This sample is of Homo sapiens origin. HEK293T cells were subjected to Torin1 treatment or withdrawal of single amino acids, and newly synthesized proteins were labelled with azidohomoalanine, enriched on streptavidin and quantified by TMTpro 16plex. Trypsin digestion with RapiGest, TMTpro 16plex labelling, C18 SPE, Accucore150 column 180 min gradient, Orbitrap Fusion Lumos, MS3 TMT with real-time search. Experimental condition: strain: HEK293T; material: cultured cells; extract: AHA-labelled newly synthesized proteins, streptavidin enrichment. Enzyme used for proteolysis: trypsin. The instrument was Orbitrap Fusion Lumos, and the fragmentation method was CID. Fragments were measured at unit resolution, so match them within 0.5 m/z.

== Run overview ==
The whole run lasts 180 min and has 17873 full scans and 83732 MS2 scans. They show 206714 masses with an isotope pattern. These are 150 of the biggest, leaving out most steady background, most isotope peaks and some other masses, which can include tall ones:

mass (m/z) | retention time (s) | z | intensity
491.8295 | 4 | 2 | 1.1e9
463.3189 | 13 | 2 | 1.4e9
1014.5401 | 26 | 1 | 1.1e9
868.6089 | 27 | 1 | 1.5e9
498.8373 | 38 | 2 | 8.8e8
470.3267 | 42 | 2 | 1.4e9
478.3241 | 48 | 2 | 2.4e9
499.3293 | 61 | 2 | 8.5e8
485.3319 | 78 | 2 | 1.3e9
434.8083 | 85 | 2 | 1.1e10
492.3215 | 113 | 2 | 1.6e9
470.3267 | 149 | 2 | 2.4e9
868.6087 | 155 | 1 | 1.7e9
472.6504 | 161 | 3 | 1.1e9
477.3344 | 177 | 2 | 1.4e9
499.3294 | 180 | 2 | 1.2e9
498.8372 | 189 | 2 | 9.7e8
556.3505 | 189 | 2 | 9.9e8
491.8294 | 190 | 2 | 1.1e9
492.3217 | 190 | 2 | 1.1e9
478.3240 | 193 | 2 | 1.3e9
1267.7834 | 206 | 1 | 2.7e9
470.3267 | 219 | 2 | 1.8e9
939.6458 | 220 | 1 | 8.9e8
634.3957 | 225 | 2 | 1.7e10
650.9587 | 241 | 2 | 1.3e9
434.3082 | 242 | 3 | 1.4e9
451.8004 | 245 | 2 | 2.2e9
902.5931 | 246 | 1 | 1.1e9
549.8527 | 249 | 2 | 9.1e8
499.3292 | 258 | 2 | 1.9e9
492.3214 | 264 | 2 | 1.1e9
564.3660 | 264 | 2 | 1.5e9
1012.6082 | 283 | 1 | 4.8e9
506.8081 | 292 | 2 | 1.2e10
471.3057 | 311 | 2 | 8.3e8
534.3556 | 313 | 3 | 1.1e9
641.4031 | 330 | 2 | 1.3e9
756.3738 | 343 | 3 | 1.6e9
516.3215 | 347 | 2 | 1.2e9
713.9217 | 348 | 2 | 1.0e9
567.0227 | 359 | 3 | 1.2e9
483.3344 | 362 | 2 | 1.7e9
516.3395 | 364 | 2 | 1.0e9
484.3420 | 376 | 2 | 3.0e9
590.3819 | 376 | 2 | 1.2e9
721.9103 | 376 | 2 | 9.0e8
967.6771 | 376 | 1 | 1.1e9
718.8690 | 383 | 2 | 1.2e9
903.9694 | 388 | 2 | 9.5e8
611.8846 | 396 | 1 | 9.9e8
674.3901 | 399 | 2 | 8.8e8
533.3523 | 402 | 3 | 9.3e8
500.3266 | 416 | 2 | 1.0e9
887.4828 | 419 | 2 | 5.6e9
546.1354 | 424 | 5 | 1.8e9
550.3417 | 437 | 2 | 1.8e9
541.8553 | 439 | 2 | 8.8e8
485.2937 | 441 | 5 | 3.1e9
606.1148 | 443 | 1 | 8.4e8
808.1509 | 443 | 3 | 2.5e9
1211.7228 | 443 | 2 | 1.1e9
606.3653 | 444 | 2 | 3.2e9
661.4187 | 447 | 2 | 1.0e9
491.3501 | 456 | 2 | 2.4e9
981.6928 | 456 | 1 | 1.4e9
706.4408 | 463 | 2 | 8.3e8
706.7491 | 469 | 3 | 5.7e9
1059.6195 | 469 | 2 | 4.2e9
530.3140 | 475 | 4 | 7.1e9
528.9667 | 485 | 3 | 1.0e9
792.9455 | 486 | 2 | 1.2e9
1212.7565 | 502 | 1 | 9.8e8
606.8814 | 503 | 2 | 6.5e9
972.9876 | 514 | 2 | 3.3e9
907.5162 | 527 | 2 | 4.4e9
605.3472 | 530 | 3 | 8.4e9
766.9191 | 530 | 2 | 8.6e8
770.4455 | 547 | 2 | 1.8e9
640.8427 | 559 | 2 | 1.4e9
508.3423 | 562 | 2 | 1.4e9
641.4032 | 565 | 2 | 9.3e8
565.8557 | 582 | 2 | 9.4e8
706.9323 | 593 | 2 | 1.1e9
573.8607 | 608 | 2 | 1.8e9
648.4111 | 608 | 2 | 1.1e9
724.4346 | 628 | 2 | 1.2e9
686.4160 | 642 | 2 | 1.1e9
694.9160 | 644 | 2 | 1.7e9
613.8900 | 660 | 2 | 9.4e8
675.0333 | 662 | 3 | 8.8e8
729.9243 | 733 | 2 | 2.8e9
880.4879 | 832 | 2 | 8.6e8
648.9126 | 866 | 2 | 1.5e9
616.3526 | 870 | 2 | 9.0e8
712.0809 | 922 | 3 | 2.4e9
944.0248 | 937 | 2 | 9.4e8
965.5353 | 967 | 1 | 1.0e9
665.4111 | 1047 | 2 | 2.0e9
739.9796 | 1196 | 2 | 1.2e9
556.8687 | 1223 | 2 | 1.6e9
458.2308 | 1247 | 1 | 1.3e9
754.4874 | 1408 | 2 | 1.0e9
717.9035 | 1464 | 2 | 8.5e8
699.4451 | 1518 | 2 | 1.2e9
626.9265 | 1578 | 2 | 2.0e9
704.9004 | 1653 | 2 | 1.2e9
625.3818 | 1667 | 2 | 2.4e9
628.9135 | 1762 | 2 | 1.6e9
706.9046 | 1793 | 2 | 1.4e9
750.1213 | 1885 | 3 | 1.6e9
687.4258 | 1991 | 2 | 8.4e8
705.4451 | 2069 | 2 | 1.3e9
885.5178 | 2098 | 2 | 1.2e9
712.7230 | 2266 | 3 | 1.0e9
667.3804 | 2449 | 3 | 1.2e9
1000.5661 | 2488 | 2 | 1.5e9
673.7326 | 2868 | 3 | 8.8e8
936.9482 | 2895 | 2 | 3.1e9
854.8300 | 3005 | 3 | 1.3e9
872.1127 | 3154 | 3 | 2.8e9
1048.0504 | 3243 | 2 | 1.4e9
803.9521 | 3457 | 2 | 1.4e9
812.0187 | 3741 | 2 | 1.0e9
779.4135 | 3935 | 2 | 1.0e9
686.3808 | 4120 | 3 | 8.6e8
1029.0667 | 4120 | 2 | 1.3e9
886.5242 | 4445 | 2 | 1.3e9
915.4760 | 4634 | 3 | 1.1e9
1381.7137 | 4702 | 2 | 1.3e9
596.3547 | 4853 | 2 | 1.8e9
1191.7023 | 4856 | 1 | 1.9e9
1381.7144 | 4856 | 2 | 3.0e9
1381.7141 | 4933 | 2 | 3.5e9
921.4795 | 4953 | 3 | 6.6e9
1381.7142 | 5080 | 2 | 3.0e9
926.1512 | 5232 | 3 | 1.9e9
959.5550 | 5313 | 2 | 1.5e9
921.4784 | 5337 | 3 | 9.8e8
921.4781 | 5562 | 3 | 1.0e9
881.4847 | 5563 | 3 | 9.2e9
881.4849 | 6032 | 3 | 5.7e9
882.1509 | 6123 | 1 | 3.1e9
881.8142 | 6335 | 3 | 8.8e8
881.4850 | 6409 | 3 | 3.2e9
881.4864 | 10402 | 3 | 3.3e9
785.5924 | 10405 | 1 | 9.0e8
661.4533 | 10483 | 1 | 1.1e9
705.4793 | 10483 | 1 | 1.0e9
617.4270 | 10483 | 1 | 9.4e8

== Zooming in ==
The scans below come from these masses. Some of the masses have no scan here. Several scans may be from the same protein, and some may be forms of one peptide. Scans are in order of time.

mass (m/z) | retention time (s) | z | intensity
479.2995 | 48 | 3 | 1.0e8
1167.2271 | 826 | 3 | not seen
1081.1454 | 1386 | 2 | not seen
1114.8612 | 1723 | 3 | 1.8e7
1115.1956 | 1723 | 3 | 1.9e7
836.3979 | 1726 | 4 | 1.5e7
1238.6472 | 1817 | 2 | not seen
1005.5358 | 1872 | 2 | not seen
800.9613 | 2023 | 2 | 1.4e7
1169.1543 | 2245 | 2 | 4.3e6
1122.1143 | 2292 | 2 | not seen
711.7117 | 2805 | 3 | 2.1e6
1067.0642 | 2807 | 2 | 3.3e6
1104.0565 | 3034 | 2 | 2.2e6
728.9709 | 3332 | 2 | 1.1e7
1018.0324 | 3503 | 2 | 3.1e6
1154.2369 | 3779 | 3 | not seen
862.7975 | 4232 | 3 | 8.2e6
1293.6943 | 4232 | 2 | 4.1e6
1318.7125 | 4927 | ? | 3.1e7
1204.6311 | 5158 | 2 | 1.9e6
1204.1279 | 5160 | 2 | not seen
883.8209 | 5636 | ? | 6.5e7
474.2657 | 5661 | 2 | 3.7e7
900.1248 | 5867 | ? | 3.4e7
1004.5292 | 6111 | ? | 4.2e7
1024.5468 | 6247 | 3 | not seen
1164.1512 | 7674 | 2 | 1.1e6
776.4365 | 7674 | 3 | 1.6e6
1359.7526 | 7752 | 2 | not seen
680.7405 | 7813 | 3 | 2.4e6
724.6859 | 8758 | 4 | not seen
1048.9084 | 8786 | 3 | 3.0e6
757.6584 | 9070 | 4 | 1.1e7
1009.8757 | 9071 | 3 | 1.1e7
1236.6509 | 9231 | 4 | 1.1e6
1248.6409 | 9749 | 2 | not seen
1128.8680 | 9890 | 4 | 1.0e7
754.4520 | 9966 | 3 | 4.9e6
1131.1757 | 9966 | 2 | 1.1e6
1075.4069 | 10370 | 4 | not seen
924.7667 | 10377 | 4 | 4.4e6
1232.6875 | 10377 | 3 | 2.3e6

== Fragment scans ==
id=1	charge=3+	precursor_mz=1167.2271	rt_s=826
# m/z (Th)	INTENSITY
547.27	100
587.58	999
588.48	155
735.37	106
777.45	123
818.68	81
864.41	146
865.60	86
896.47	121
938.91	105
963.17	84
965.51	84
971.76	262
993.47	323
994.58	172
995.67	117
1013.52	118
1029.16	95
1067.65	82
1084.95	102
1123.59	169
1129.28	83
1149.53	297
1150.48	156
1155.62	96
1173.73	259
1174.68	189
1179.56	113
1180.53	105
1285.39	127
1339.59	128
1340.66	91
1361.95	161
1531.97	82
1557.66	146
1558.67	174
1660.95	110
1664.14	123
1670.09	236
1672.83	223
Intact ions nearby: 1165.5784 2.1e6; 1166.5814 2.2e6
Identified fragments:
587.58 y8(2+)
1173.73 y8
1174.68 y8 M+1
1558.67 b10 M+1
1557.66 b10
777.45 b4
1013.52 b15(2+)
1179.56 b7
1180.53 b7 M+1
1029.16 y17(2+)
963.17 y16-H2O(2+)
1531.97 y12
818.68 y4
Best match: (+304.21)-NDQDTWDYTNPNLSGQ(+0.98)GDPGSNPNK(+304.21)R, probability 30%; else (+304.21)-NDQDTWDYTN(+0.98)PNLSGQGDPGSNPNK(+304.21)R, probability 15%; else (+304.21)-NDQDTWDYTNPNLSGQGDPGSNPNK(+304.21)R via the M+1 peak, probability 15%; else (+304.21)-NDQDTWDYTNPNLSGQGDPGSN(+0.98)PNK(+304.21)R, probability 10%

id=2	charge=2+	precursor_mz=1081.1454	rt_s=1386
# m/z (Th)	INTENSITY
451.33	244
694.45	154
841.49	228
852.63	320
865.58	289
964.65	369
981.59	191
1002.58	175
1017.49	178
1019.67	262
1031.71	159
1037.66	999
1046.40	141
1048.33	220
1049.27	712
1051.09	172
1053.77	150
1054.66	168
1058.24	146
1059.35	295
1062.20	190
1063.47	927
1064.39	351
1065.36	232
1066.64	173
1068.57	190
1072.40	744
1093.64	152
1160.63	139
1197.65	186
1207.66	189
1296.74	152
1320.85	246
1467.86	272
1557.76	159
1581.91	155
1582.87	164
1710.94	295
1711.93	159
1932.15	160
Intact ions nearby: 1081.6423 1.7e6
Identified fragments:
1072.40 precursor-H2O(2+)
964.65 b3
1710.94 b9
865.58 b2
1467.86 b7
1320.85 b6
451.33 y1
841.49 y4
1068.57 y6
1207.66 b5
1197.65 y7
1582.87 b8 M+1
1711.93 b9 M+1
1581.91 b8
694.45 y3
1093.64 b4
1296.74 y8
Best match: (+304.21)-QK(+304.21)VENLFNEK(+304.21), probability 99%

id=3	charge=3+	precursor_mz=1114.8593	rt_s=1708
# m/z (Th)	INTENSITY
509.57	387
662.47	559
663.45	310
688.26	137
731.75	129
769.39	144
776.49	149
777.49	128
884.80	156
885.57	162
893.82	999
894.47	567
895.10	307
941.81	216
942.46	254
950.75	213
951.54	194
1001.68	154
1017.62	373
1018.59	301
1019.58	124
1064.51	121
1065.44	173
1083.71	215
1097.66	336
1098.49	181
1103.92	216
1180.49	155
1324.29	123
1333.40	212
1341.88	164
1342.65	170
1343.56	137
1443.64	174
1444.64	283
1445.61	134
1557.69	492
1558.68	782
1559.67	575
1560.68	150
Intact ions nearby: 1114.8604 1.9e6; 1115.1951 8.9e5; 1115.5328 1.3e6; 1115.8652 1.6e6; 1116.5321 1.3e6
Identified fragments:
893.82 y15(2+)
662.47 y3
1557.69 b10
509.57 y7(2+)
1017.62 y7
663.45 y3 M+1
1018.59 y7 M+1
941.81 b13(2+) or y16-H2O(2+)
950.75 y16(2+)
1443.64 b9
1342.65 b8
884.80 b12(2+) or y15-H2O(2+)
776.49 y4
1343.56 b8 M+1
731.75 y12(2+)
1064.51 b6
Best match: (+304.21)-NDQDTWDYTNPNLSGQGDPGSNPNK(+304.21), probability 90%

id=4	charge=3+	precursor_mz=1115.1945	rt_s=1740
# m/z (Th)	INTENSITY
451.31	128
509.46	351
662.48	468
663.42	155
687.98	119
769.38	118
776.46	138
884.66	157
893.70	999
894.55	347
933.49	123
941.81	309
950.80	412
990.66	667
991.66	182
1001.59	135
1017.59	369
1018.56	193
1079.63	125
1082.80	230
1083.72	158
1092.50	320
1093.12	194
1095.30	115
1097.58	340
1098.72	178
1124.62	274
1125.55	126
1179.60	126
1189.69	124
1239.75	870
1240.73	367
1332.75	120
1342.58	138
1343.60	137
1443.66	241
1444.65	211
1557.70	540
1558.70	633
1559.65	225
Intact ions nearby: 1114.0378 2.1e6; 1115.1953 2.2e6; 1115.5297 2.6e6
Identified fragments:
893.70 y15(2+)
1558.70 b10 M+1
1557.70 b10
662.48 y3
950.80 y16(2+)
1017.59 y7
509.46 y7(2+)
941.81 b13(2+)
1443.66 b9
1082.80 y18(2+)
1444.65 b9 M+1
1018.56 y7 M+1
884.66 y15-H2O(2+) or b12(2+)
663.42 y3 M+1
776.46 y4
1342.58 b8
1343.60 b8 M+1
451.31 y1
1179.60 b7
1189.69 y9
687.98 y11(2+)
Best match: (+304.21)-NDQDTWDYTNPNLSGQGDPGSNPNK(+304.21) via the M+1 peak, probability 60%; else (+304.21)-NDQDTWDYTN(+0.98)PNLSGQGDPGSNPNK(+304.21), probability 10%; else (+304.21)-NDQDTWDYTNPN(+0.98)LSGQGDPGSNPNK(+304.21), probability 5%; else (+304.21)-NDQDTWDYTNPNLSGQ(+0.98)GDPGSNPNK(+304.21), probability 5%

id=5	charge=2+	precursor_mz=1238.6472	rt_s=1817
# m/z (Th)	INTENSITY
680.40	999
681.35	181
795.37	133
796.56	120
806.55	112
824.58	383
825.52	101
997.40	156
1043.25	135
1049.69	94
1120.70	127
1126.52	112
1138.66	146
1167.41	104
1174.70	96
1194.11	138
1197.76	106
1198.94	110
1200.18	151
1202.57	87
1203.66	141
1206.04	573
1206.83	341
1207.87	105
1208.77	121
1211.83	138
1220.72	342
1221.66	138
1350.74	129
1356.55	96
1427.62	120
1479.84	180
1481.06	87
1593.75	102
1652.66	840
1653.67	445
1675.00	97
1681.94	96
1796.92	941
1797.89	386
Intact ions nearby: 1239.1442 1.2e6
Identified fragments:
680.40 y6
1796.92 b12
1652.66 y16
1653.67 y16 M+1
1797.89 b12 M+1
824.58 b2
681.35 y6 M+1
1479.84 b9
997.40 y9
1043.25 y17(2+)
795.37 y7
1350.74 b8
1120.70 b6
1427.62 y13
806.55 b2-H2O
1126.52 y10
825.52 b2 M+1
1681.94 b11
1356.55 y12
1049.69 b5
Best match: (+304.21)-SK(+304.21)PGAAMVEMADGYAVDR, probability 90%

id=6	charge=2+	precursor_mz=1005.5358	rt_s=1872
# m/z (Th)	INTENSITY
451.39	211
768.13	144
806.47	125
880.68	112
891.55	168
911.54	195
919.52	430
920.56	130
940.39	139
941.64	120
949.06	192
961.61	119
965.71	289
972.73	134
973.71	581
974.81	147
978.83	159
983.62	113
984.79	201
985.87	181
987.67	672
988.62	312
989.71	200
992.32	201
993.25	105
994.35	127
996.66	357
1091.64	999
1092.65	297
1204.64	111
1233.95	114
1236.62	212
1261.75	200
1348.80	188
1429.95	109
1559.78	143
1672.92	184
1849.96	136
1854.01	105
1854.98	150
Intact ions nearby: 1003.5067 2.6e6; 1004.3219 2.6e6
Identified fragments:
1091.64 y7
919.52 b9
996.66 precursor-H2O(2+)
1092.65 y7 M+1
451.39 y1
1261.75 y9
949.06 y15(2+)
1348.80 y10
1672.92 y13
1559.78 b15
806.47 y4 or b8
880.68 y14(2+)
1204.64 b12 or y8
Best match: (+42.01)-AHSPVQSGLPGMQNLK(+304.21), probability 99%

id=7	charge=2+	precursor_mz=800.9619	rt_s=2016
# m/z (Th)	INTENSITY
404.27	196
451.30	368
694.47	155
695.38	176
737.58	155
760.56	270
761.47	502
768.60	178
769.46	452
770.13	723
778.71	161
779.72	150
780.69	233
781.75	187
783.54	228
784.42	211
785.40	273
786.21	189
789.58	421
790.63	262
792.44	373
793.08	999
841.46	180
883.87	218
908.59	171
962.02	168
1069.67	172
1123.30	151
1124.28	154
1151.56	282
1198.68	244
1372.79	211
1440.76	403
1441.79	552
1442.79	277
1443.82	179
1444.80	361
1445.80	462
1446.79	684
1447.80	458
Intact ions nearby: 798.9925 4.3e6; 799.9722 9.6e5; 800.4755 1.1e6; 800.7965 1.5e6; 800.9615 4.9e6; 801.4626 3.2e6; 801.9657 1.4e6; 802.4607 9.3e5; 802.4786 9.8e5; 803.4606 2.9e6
Against scan 2, this peptide measures about 560.37 Da lighter. The peaks in common include scan 2's y1, y3 and y4. Shifted by that mass: that scan's b3 to 404.27 (b1 here), b6 to 760.56 (b4 here).
Identified fragments:
792.44 precursor-H2O(2+)
451.30 y1
760.56 b4
404.27 b1
841.46 y4
694.47 y3
Best match: (+304.21)-VENLFNEK(+304.21), probability 90%

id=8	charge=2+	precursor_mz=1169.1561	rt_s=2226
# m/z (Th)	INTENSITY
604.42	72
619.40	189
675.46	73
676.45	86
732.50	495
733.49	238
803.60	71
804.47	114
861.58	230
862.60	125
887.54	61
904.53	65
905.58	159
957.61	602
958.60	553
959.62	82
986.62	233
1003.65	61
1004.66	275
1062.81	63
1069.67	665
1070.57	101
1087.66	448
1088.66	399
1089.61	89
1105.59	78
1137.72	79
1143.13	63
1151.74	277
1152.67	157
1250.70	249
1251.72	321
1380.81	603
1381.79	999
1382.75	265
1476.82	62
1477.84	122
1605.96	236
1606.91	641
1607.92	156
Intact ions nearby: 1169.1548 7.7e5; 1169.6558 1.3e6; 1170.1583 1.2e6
Identified fragments:
1380.81 y11
957.61 b6
732.50 b4
1087.66 y8
1151.74 b8
1250.70 b9
733.49 b4 M+1
1605.96 y13
861.58 y6
619.40 b3
1152.67 b8 M+1
862.60 y6 M+1
676.45 y4-NH3
675.46 y4-H2O
803.60 y13(2+)
1476.82 b11
Best match: (+304.21)-ANELPQPPVPEPANAGK(+304.21), probability 90%

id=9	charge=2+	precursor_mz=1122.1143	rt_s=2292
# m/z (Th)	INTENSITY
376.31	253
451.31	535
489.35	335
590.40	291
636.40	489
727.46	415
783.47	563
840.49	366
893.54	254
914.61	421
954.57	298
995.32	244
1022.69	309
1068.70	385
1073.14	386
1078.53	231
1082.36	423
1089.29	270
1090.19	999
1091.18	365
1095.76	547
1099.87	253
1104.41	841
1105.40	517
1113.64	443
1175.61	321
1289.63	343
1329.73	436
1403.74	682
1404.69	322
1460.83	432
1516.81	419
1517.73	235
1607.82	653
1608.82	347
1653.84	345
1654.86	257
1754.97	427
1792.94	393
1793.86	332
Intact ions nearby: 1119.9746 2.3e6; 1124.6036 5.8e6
Identified fragments:
1403.74 y9
1607.82 b11
783.47 y4
451.31 y1
636.40 y3
1329.73 b9
1460.83 b10
1754.97 y12
914.61 y5
1516.81 y10
727.46 b4
1792.94 b13
1068.70 b7
840.49 b5
1608.82 b11 M+1
1653.84 y11
1289.63 y8
489.35 b2
1793.86 b13 M+1
1404.69 y9 M+1
1175.61 y7
954.57 b6
590.40 b3
1654.86 y11 M+1
376.31 b1
1517.73 y10 M+1
Best match: (+304.21)-AITHLNNNFMFGQK(+304.21), probability 99%

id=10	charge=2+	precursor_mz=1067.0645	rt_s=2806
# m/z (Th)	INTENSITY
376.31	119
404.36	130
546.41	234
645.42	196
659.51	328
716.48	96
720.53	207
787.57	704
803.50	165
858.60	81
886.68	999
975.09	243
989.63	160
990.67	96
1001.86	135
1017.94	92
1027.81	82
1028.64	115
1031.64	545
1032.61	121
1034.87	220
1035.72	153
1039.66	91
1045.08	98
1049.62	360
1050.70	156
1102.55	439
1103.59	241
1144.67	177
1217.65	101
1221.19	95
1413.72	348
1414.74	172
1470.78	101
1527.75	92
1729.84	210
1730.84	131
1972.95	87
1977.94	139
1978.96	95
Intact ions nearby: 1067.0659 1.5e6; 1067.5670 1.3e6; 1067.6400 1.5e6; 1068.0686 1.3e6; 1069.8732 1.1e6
Identified fragments:
1031.64 b7
1102.55 y10
1413.72 y13
1103.59 y10 M+1
1729.84 y16
720.53 b4
645.42 y6
1144.67 b8
1414.74 y13 M+1
803.50 y8
989.63 y9
1730.84 y16 M+1
404.36 b1
1032.61 b7 M+1
376.31 a1
1217.65 y11
1470.78 b11-H2O
716.48 y7
990.67 y9 M+1
1527.75 y14
Best match: (+304.21)-VTTNPVDLWSAPSSQAR, probability 99%

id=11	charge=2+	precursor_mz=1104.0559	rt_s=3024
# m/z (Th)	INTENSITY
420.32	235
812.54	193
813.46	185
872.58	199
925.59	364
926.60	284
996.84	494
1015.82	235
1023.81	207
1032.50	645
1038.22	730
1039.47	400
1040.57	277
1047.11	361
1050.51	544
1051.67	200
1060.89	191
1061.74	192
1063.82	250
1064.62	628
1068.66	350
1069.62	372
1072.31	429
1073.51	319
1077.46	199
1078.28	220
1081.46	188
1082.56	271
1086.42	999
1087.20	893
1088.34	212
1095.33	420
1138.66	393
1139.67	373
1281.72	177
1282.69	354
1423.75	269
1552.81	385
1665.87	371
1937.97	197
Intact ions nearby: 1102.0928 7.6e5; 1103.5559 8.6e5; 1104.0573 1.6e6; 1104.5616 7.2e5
Identified fragments: no ion series assigned
Best match: none found

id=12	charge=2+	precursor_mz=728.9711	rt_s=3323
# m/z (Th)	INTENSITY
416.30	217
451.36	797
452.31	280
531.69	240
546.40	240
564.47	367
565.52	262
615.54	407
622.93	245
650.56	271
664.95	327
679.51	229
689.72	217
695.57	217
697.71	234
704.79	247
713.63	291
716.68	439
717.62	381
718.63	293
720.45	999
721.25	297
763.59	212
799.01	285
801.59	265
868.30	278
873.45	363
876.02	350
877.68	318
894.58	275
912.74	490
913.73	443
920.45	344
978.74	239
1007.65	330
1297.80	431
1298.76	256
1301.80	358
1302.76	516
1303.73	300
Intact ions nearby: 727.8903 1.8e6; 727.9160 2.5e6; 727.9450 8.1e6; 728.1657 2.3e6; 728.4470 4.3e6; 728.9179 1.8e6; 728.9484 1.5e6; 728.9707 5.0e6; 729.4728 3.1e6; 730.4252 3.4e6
Identified fragments:
451.36 y1
564.47 y2
452.31 y1 M+1
546.40 y2-H2O
Best match: (+304.21)-IINTFLK(+304.21), probability 55%

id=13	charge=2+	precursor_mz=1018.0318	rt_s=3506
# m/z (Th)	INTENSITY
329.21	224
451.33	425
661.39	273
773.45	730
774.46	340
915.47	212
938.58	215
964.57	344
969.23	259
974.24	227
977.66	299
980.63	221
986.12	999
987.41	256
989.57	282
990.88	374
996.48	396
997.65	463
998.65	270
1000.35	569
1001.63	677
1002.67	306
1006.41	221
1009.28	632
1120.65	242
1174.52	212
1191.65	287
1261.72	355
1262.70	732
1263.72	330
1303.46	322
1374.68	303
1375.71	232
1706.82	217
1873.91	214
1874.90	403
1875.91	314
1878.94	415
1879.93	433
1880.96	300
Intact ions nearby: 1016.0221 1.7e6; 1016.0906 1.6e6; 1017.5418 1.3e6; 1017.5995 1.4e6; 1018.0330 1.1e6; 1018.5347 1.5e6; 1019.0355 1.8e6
Identified fragments:
1262.70 b9
773.45 y7
1009.28 precursor-H2O(2+)
1261.72 y12
1263.72 b9 M+1
1374.68 y13
1191.65 b8
989.57 b6
661.39 b3
1120.65 b7
1375.71 y13 M+1
329.21 y3
1706.82 b13
1174.52 y11
915.47 y9
Best match: (+304.21)-NLELSQMAAPAFEPGR, probability 99%

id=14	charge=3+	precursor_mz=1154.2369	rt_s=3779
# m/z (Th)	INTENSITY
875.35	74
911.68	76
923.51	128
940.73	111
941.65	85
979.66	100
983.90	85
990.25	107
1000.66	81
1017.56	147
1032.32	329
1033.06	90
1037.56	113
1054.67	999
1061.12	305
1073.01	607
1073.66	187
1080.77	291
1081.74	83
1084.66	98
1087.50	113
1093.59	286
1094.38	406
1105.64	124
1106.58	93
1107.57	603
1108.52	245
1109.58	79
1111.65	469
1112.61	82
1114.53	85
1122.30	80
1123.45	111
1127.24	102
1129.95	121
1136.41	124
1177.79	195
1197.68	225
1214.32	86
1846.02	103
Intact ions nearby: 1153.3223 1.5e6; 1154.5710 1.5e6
Identified fragments:
1107.57 b7
1094.38 b28(3+)
1032.32 y19(2+)
1061.12 b27(3+)
1080.77 y20(2+)
1108.52 b7 M+1
1177.79 y22(2+)
1017.56 b26(3+)
923.51 y8
979.66 y27(3+) or b25(3+)
983.90 y18(2+)
Best match: (+304.21)-YGPQYGHPPPPPPPPEYGPHADSPVLMVY, probability 60%

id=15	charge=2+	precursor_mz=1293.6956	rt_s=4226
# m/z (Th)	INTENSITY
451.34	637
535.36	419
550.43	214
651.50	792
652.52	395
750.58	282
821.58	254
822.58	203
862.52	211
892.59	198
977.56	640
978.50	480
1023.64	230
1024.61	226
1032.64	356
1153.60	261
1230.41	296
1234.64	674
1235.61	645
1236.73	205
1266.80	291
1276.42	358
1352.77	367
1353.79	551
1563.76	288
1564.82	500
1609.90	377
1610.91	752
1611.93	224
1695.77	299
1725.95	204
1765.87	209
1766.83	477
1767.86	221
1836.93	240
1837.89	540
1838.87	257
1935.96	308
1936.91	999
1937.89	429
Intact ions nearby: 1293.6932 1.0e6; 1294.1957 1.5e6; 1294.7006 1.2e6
Identified fragments:
651.50 y3
1234.64 b9
1235.61 b9 M+1
977.56 b6
451.34 y1
978.50 b6 M+1
535.36 b2
652.52 y3 M+1
1609.90 y13
1352.77 y10
1935.96 b16
1563.76 b12
750.58 y4
821.58 y5
1836.93 b15
1023.64 y7
550.43 y2
862.52 b5
1765.87 b14
892.59 y6
Best match: (+304.21)-TEPTEDSGISLEMAAVTVK(+304.21), probability 99%

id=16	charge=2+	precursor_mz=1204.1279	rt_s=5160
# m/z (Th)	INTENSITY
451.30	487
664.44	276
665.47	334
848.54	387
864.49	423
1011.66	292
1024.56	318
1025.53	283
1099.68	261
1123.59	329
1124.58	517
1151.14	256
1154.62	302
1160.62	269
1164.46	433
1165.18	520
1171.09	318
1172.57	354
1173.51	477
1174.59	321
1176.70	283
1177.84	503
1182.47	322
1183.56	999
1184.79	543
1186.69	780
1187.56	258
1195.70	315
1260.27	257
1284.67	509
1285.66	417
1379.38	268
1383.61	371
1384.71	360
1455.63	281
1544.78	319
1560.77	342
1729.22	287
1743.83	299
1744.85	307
Identified fragments:
1284.67 b9
451.30 y1
864.49 b5
1285.66 b9 M+1
1383.61 b10
1384.71 b10 M+1
665.47 y3
1123.59 y7
1024.56 y6
1744.85 y13 M+1
1743.83 y13
1011.66 b6
1176.70 y8-H2O
664.44 b3
Best match: (+304.21)-EVMAEFSDAVTEETLK(+304.21), probability 90%

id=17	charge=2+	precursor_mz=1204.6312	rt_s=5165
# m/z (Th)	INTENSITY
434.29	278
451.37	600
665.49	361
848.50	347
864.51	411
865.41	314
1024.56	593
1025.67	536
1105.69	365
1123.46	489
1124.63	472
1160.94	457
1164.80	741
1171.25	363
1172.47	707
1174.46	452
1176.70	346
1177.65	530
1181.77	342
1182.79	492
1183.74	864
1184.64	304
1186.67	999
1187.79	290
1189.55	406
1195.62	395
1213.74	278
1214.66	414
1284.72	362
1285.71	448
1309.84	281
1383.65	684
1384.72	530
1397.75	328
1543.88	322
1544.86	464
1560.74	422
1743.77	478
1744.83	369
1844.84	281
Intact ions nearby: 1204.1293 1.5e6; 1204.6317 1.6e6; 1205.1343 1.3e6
Identified fragments:
1383.65 b10
451.37 y1
1024.56 y6
1384.72 b10 M+1
1123.46 y7
1743.77 y13
864.51 b5
1744.83 y13 M+1
1284.72 b9
665.49 y3
1543.88 y11
1309.84 y9
434.29 b1
1213.74 b8
Best match: (+304.21)-EVMAEFSDAVTEETLK(+304.21) via the M+1 peak, probability 99%

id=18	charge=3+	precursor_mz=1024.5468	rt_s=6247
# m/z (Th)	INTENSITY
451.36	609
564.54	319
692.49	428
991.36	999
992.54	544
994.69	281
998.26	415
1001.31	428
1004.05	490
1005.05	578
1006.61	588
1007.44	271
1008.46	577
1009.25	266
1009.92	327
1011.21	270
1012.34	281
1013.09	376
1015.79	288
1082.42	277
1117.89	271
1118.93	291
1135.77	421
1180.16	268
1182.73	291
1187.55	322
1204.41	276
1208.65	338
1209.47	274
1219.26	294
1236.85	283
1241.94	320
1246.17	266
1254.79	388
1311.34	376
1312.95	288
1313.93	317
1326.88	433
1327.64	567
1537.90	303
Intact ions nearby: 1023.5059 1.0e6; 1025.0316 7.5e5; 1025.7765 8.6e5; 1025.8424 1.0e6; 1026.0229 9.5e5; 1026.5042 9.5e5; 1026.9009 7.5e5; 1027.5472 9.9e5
Identified fragments:
451.36 y1
1008.46 b18-H2O(2+)
692.49 y4
1135.77 y8
1254.79 b23(2+)
1311.34 b24(2+)
1208.65 b10
564.54 y2
1219.26 b22(2+)
1209.47 b10 M+1
Best match: (+304.21)-VSNGAGTMSVSLVADENPFAQGALK(+304.21), probability 60%

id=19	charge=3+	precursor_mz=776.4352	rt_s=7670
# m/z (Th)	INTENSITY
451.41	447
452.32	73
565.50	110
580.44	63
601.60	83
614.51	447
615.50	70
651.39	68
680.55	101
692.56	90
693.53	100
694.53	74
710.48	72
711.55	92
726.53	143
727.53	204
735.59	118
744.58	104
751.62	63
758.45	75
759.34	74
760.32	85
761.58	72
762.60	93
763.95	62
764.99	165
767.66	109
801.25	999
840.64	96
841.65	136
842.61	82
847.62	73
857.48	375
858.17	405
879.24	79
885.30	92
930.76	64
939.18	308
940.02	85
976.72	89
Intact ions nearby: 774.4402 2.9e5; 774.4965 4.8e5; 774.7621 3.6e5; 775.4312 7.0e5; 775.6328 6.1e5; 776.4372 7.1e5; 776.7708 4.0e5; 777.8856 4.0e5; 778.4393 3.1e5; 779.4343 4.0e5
Identified fragments:
801.25 b11(2+)
614.51 y2
451.41 y1
857.48 b12(2+)
939.18 b13(2+)
727.53 y3
726.53 b3-H2O or y10-H2O(2+)
735.59 y10(2+) or b10-H2O(2+)
744.58 b10(2+) or b3
680.55 b9(2+)
840.64 y4
601.60 b7(2+)
452.32 y1 M+1
710.48 y3-NH3
615.50 y2 M+1
Best match: (+304.21)-EYFNVMLGTQLLYK(+304.21), probability 90%

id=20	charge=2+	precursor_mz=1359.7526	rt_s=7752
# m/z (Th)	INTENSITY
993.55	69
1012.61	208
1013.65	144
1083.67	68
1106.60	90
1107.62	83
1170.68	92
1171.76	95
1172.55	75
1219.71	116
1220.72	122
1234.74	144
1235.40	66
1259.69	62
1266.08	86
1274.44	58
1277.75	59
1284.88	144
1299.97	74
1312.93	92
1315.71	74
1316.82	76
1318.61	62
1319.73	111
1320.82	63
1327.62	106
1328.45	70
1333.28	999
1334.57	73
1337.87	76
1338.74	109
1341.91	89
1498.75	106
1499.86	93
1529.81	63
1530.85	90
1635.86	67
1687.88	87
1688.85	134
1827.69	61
Identified fragments:
1012.61 y6
1013.65 y6 M+1
1219.71 b8
1319.73 a10
1498.75 y12
1499.86 y12 M+1
1170.68 y8
1106.60 b7
1687.88 b14-H2O
993.55 b6
1083.67 y7
1529.81 b12-H2O
1259.69 b9-NH3
Best match: (+304.21)-ELMGEEILGASLSAPLTSYK(+304.21) via the M+1 peak, probability 90%

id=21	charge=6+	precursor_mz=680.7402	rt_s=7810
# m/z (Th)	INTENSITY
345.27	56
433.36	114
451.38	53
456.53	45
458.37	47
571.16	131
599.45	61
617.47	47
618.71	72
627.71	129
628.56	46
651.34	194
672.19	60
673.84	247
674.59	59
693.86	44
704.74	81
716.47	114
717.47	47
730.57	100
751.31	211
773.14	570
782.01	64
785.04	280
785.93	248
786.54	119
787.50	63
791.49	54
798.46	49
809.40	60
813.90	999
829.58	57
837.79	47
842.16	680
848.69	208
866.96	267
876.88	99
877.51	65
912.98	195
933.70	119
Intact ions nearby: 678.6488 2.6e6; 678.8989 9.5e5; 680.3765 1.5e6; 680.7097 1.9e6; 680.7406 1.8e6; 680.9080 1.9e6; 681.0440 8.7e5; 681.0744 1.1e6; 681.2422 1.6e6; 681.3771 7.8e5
Identified fragments: no ion series assigned
Best match: unidentified

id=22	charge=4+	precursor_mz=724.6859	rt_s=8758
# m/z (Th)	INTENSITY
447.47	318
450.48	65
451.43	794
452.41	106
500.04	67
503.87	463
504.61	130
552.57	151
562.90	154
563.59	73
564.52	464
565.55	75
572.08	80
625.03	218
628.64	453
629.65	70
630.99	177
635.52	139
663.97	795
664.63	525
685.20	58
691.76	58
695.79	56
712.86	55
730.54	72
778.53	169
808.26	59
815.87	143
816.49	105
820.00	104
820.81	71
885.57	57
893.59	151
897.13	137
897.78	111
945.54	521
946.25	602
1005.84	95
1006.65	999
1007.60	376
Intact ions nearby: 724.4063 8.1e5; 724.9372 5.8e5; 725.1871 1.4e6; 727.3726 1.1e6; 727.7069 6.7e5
Identified fragments:
1006.65 b6
451.43 y1
946.25 b16(2+)
945.54 y17(2+)
564.52 y2
1007.60 b6 M+1
552.57 b7(2+)
893.59 b5
635.52 y3
897.13 y16(2+)
452.41 y1 M+1
820.00 y14(2+)
1005.84 y7
565.55 y2 M+1
Best match: (+304.21)-SQPLYLPPGPAPPSALLSGLALK(+304.21), probability 90%

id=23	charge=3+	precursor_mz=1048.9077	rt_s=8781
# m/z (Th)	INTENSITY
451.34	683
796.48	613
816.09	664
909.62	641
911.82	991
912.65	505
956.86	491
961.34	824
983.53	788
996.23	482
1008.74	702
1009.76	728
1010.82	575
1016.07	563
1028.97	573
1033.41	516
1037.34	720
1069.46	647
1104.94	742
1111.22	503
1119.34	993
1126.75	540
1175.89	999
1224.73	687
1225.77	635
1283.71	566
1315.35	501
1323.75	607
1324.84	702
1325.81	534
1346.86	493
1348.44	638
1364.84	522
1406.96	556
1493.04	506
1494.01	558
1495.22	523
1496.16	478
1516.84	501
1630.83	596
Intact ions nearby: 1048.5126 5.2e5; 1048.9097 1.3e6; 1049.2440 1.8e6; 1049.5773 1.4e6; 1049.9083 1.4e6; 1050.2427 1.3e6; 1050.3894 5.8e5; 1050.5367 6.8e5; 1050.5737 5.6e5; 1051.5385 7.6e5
Identified fragments:
911.82 b13(2+) or y13(2+)
961.34 b14(2+) or y14(2+)
1008.74 y6
1224.73 y8
451.34 y1
1069.46 b16(2+)
909.62 y5
1225.77 y8 M+1
796.48 y4
1323.75 y9
1126.75 b7
Best match: (+304.21)-LVFFEVSPVSFHQVSEVLSEEK(+304.21), probability 90%

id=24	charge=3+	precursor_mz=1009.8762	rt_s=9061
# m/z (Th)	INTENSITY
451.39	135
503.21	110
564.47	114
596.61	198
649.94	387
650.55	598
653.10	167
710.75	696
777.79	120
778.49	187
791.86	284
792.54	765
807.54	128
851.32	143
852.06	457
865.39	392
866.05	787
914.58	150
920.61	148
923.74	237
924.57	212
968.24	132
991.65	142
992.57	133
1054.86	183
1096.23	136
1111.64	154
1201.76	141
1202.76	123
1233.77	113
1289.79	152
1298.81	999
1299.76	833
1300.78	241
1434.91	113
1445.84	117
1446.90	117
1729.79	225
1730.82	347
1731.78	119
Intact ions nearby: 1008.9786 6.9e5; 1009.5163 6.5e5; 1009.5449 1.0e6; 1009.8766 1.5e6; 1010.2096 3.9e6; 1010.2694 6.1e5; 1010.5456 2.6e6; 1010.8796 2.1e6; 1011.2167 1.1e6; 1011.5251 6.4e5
Identified fragments:
1298.81 y9
1299.76 y9 M+1
710.75 b9(2+)
865.39 b11(2+)
649.94 y9(2+)
791.86 b10(2+)
1729.79 b11
596.61 b7(2+)
1054.86 b15(2+)
653.10 b8(2+)
920.61 y5
991.65 y6
1201.76 y8
451.39 y1
807.54 y4
1202.76 y8 M+1
1446.90 y10 M+1
1445.84 y10
564.47 y2
503.21 b6(2+)
Best match: (+304.21)-FSEAEHWLDYFPPLAIQDLK(+304.21), probability 99%

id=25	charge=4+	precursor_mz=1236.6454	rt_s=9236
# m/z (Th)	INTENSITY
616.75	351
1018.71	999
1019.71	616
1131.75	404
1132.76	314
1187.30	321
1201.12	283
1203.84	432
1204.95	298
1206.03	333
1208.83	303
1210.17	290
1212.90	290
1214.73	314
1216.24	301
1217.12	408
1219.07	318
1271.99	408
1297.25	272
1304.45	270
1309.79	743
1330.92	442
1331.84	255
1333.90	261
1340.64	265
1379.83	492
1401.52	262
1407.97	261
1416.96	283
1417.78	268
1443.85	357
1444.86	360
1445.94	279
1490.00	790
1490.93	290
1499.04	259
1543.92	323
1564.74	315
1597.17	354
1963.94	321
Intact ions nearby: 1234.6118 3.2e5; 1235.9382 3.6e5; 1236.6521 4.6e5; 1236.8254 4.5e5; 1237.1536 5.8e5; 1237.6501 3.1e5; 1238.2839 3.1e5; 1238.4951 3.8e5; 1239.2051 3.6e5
Identified fragments: no ion series assigned
Best match: not identified

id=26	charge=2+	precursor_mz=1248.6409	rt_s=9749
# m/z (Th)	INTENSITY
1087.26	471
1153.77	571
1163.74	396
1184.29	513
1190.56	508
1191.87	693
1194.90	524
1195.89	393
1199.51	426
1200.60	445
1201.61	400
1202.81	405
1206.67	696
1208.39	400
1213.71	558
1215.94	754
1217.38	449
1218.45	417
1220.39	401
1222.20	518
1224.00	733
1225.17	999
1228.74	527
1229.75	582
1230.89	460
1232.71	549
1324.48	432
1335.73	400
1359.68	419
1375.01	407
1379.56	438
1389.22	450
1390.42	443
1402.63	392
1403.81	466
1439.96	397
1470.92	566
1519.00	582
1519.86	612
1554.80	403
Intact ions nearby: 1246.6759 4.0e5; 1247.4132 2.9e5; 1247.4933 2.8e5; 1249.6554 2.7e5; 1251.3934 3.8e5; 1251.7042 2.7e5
Identified fragments: no ion series assigned
Best match: no reliable match

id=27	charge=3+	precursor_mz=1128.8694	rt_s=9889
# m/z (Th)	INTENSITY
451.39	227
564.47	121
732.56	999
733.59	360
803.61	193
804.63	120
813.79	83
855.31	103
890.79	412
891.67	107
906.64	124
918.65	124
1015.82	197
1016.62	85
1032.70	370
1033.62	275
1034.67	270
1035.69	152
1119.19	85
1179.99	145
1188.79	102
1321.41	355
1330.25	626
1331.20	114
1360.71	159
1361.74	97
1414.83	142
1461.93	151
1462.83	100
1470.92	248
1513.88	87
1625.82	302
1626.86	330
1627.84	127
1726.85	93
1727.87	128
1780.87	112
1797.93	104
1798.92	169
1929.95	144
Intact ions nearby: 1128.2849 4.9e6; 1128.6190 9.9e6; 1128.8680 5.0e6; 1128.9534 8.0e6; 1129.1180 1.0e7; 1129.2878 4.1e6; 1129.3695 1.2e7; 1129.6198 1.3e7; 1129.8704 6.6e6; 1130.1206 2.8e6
Identified fragments: no ion series assigned
Best match: none found

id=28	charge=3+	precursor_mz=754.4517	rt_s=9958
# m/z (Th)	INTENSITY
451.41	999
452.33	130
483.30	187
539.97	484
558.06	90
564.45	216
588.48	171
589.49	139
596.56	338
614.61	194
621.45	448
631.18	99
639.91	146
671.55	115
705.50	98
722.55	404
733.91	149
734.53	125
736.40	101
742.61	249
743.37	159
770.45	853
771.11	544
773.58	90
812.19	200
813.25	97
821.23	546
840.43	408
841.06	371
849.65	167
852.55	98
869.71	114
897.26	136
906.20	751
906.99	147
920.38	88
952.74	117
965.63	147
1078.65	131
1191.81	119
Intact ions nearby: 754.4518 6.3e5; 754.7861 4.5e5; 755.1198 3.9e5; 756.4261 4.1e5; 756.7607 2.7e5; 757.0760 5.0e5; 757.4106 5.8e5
Identified fragments:
451.41 y1
770.45 b11(2+)
906.20 b14(2+)
821.23 b12(2+)
539.97 b7(2+)
621.45 y3
722.55 y4
596.56 b8(2+)
564.45 y2
812.19 b12-H2O(2+)
849.65 b13(2+)
965.63 b6
639.91 b9(2+) or y9-H2O(2+)
897.26 b14-H2O(2+)
1078.65 b7
452.33 y1 M+1
1191.81 b8
869.71 y5
631.18 b9-H2O(2+)
852.55 b5
705.50 b4 or y10(2+)
Best match: (+304.21)-SEALFLLLSNFTGLK(+304.21), probability 99%

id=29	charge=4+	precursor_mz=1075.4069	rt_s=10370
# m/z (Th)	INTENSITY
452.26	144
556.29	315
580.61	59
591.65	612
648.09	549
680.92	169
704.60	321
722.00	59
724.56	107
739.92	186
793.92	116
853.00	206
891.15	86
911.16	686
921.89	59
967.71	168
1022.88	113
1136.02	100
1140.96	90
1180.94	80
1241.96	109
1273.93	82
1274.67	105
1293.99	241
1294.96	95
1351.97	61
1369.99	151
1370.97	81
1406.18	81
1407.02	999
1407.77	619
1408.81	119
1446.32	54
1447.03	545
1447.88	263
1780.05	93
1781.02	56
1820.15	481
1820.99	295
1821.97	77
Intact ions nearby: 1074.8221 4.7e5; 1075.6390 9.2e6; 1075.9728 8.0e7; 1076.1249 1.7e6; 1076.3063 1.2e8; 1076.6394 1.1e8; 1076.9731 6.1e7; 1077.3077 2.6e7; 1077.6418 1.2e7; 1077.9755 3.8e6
Identified fragments: no ion series assigned
Best match: no confident match

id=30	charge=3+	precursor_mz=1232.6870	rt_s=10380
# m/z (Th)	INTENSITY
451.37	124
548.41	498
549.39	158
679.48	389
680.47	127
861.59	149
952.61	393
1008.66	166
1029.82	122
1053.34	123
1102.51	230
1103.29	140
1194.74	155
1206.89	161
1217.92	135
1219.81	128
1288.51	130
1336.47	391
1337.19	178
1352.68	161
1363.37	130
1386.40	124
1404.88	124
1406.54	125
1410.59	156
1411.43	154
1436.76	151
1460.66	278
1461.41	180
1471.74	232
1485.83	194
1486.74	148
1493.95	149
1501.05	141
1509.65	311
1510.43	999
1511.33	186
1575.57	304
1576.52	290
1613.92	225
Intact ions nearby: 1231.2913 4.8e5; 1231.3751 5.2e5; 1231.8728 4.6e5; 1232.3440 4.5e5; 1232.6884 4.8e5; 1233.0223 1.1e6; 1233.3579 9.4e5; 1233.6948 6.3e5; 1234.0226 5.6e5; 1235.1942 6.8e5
Identified fragments:
548.41 y2
679.48 y3
1509.65 b26(2+)
1102.51 b18(2+)
1485.83 b12
549.39 y2 M+1
1410.59 b24(2+) or y23-H2O(2+)
1436.76 y10
1493.95 y11
1486.74 b12 M+1
680.47 y3 M+1
451.37 y1
Best match: (+304.21)-GLIDGVVEADLVEALQEFGPISYVVVMPK(+304.21), probability 90%

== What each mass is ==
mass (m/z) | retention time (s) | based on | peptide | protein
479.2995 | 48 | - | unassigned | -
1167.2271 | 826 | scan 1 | (+304.21)-NDQDTWDYTNPNLSGQ(+0.98)GDPGSNPNK(+304.21)R (only a guess) | HNRNPL, if the peptide is right
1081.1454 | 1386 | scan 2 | (+304.21)-QK(+304.21)VENLFNEK(+304.21) | GTF2I
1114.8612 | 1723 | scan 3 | (+304.21)-NDQDTWDYTNPNLSGQGDPGSNPNK(+304.21) | HNRNPL
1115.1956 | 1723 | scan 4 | (+304.21)-NDQDTWDYTNPNLSGQGDPGSNPNK(+304.21) via the M+1 peak (modification uncertain) | HNRNPL
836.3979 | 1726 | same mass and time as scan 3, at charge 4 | (+304.21)-NDQDTWDYTNPNLSGQGDPGSNPNK(+304.21) | HNRNPL
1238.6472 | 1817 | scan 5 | (+304.21)-SK(+304.21)PGAAMVEMADGYAVDR | HNRNPL
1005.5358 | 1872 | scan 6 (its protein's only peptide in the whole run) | (+42.01)-AHSPVQSGLPGMQNLK(+304.21) | STK24 (rests on one peptide)
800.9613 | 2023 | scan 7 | (+304.21)-VENLFNEK(+304.21) | GTF2I
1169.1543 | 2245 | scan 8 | (+304.21)-ANELPQPPVPEPANAGK(+304.21) | GTF2I
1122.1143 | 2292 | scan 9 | (+304.21)-AITHLNNNFMFGQK(+304.21) | HNRNPL
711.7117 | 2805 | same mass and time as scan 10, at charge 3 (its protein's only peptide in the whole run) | (+304.21)-VTTNPVDLWSAPSSQAR | NPC1 (rests on one peptide)
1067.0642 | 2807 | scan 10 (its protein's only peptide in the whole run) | (+304.21)-VTTNPVDLWSAPSSQAR | NPC1 (rests on one peptide)
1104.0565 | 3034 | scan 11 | unassigned | -
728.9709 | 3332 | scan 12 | (+304.21)-IINTFLK(+304.21) (uncertain) | -
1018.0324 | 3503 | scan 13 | (+304.21)-NLELSQMAAPAFEPGR | EXOSC9
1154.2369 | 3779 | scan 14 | (+304.21)-YGPQYGHPPPPPPPPEYGPHADSPVLMVY (uncertain) | HNRNPL, if the peptide is right
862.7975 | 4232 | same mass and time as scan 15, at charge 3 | (+304.21)-TEPTEDSGISLEMAAVTVK(+304.21) | GTF2I
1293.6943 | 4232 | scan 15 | (+304.21)-TEPTEDSGISLEMAAVTVK(+304.21) | GTF2I
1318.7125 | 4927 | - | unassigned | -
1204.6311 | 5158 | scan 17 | (+304.21)-EVMAEFSDAVTEETLK(+304.21) via the M+1 peak | OGFOD1
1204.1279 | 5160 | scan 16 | (+304.21)-EVMAEFSDAVTEETLK(+304.21) | OGFOD1
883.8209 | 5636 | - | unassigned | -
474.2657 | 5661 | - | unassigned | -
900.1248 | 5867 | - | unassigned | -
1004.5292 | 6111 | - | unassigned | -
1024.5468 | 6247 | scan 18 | (+304.21)-VSNGAGTMSVSLVADENPFAQGALK(+304.21) (uncertain) | GSN, if the peptide is right
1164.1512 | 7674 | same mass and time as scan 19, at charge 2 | (+304.21)-EYFNVMLGTQLLYK(+304.21) | MORF4L1 (or a close relative)
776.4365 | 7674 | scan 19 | (+304.21)-EYFNVMLGTQLLYK(+304.21) | MORF4L1 (or a close relative)
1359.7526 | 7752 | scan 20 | (+304.21)-ELMGEEILGASLSAPLTSYK(+304.21) via the M+1 peak | LARS1
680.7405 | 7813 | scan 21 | unassigned | -
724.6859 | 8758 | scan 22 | (+304.21)-SQPLYLPPGPAPPSALLSGLALK(+304.21) | PRRC2A
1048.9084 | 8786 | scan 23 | (+304.21)-LVFFEVSPVSFHQVSEVLSEEK(+304.21) | OGFOD1
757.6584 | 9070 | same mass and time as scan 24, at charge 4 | (+304.21)-FSEAEHWLDYFPPLAIQDLK(+304.21) | LARS1
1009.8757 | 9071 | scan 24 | (+304.21)-FSEAEHWLDYFPPLAIQDLK(+304.21) | LARS1
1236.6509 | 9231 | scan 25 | unassigned | -
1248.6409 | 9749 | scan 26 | unassigned | -
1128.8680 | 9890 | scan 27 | unassigned | -
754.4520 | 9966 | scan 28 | (+304.21)-SEALFLLLSNFTGLK(+304.21) | OGFOD1
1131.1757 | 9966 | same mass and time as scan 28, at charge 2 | (+304.21)-SEALFLLLSNFTGLK(+304.21) | OGFOD1
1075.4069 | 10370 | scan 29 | unassigned | -
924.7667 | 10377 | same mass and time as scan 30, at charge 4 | (+304.21)-GLIDGVVEADLVEALQEFGPISYVVVMPK(+304.21) | HNRNPL
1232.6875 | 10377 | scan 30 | (+304.21)-GLIDGVVEADLVEALQEFGPISYVVVMPK(+304.21) | HNRNPL

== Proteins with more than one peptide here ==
- Scans 2, 7, 8 and 15: 4 peptides of General transcription factor II-I (GTF2I, P78347). These scans cover residues 222-240, 327-343 and 735-744 of its 998 residues.
- Scans 3, 4, 5, 9 and 30: 4 peptides of Heterogeneous nuclear ribonucleoprotein L (HNRNPL, P14866). These scans cover residues 108-136, 278-302 and 417-448 of its 589 residues. Scans 1 and 14 may belong here too.
- Scans 16, 17, 23 and 28: 3 peptides of Prolyl 3-hydroxylase OGFOD1 (OGFOD1, Q8N543). These scans cover residues 21-36, 207-228 and 350-364 of its 542 residues.
- Scans 20 and 24: 2 peptides of Leucine--tRNA ligase, cytoplasmic (LARS1, Q9P2J5). These scans cover residues 174-193 and 351-370 of its 1176 residues.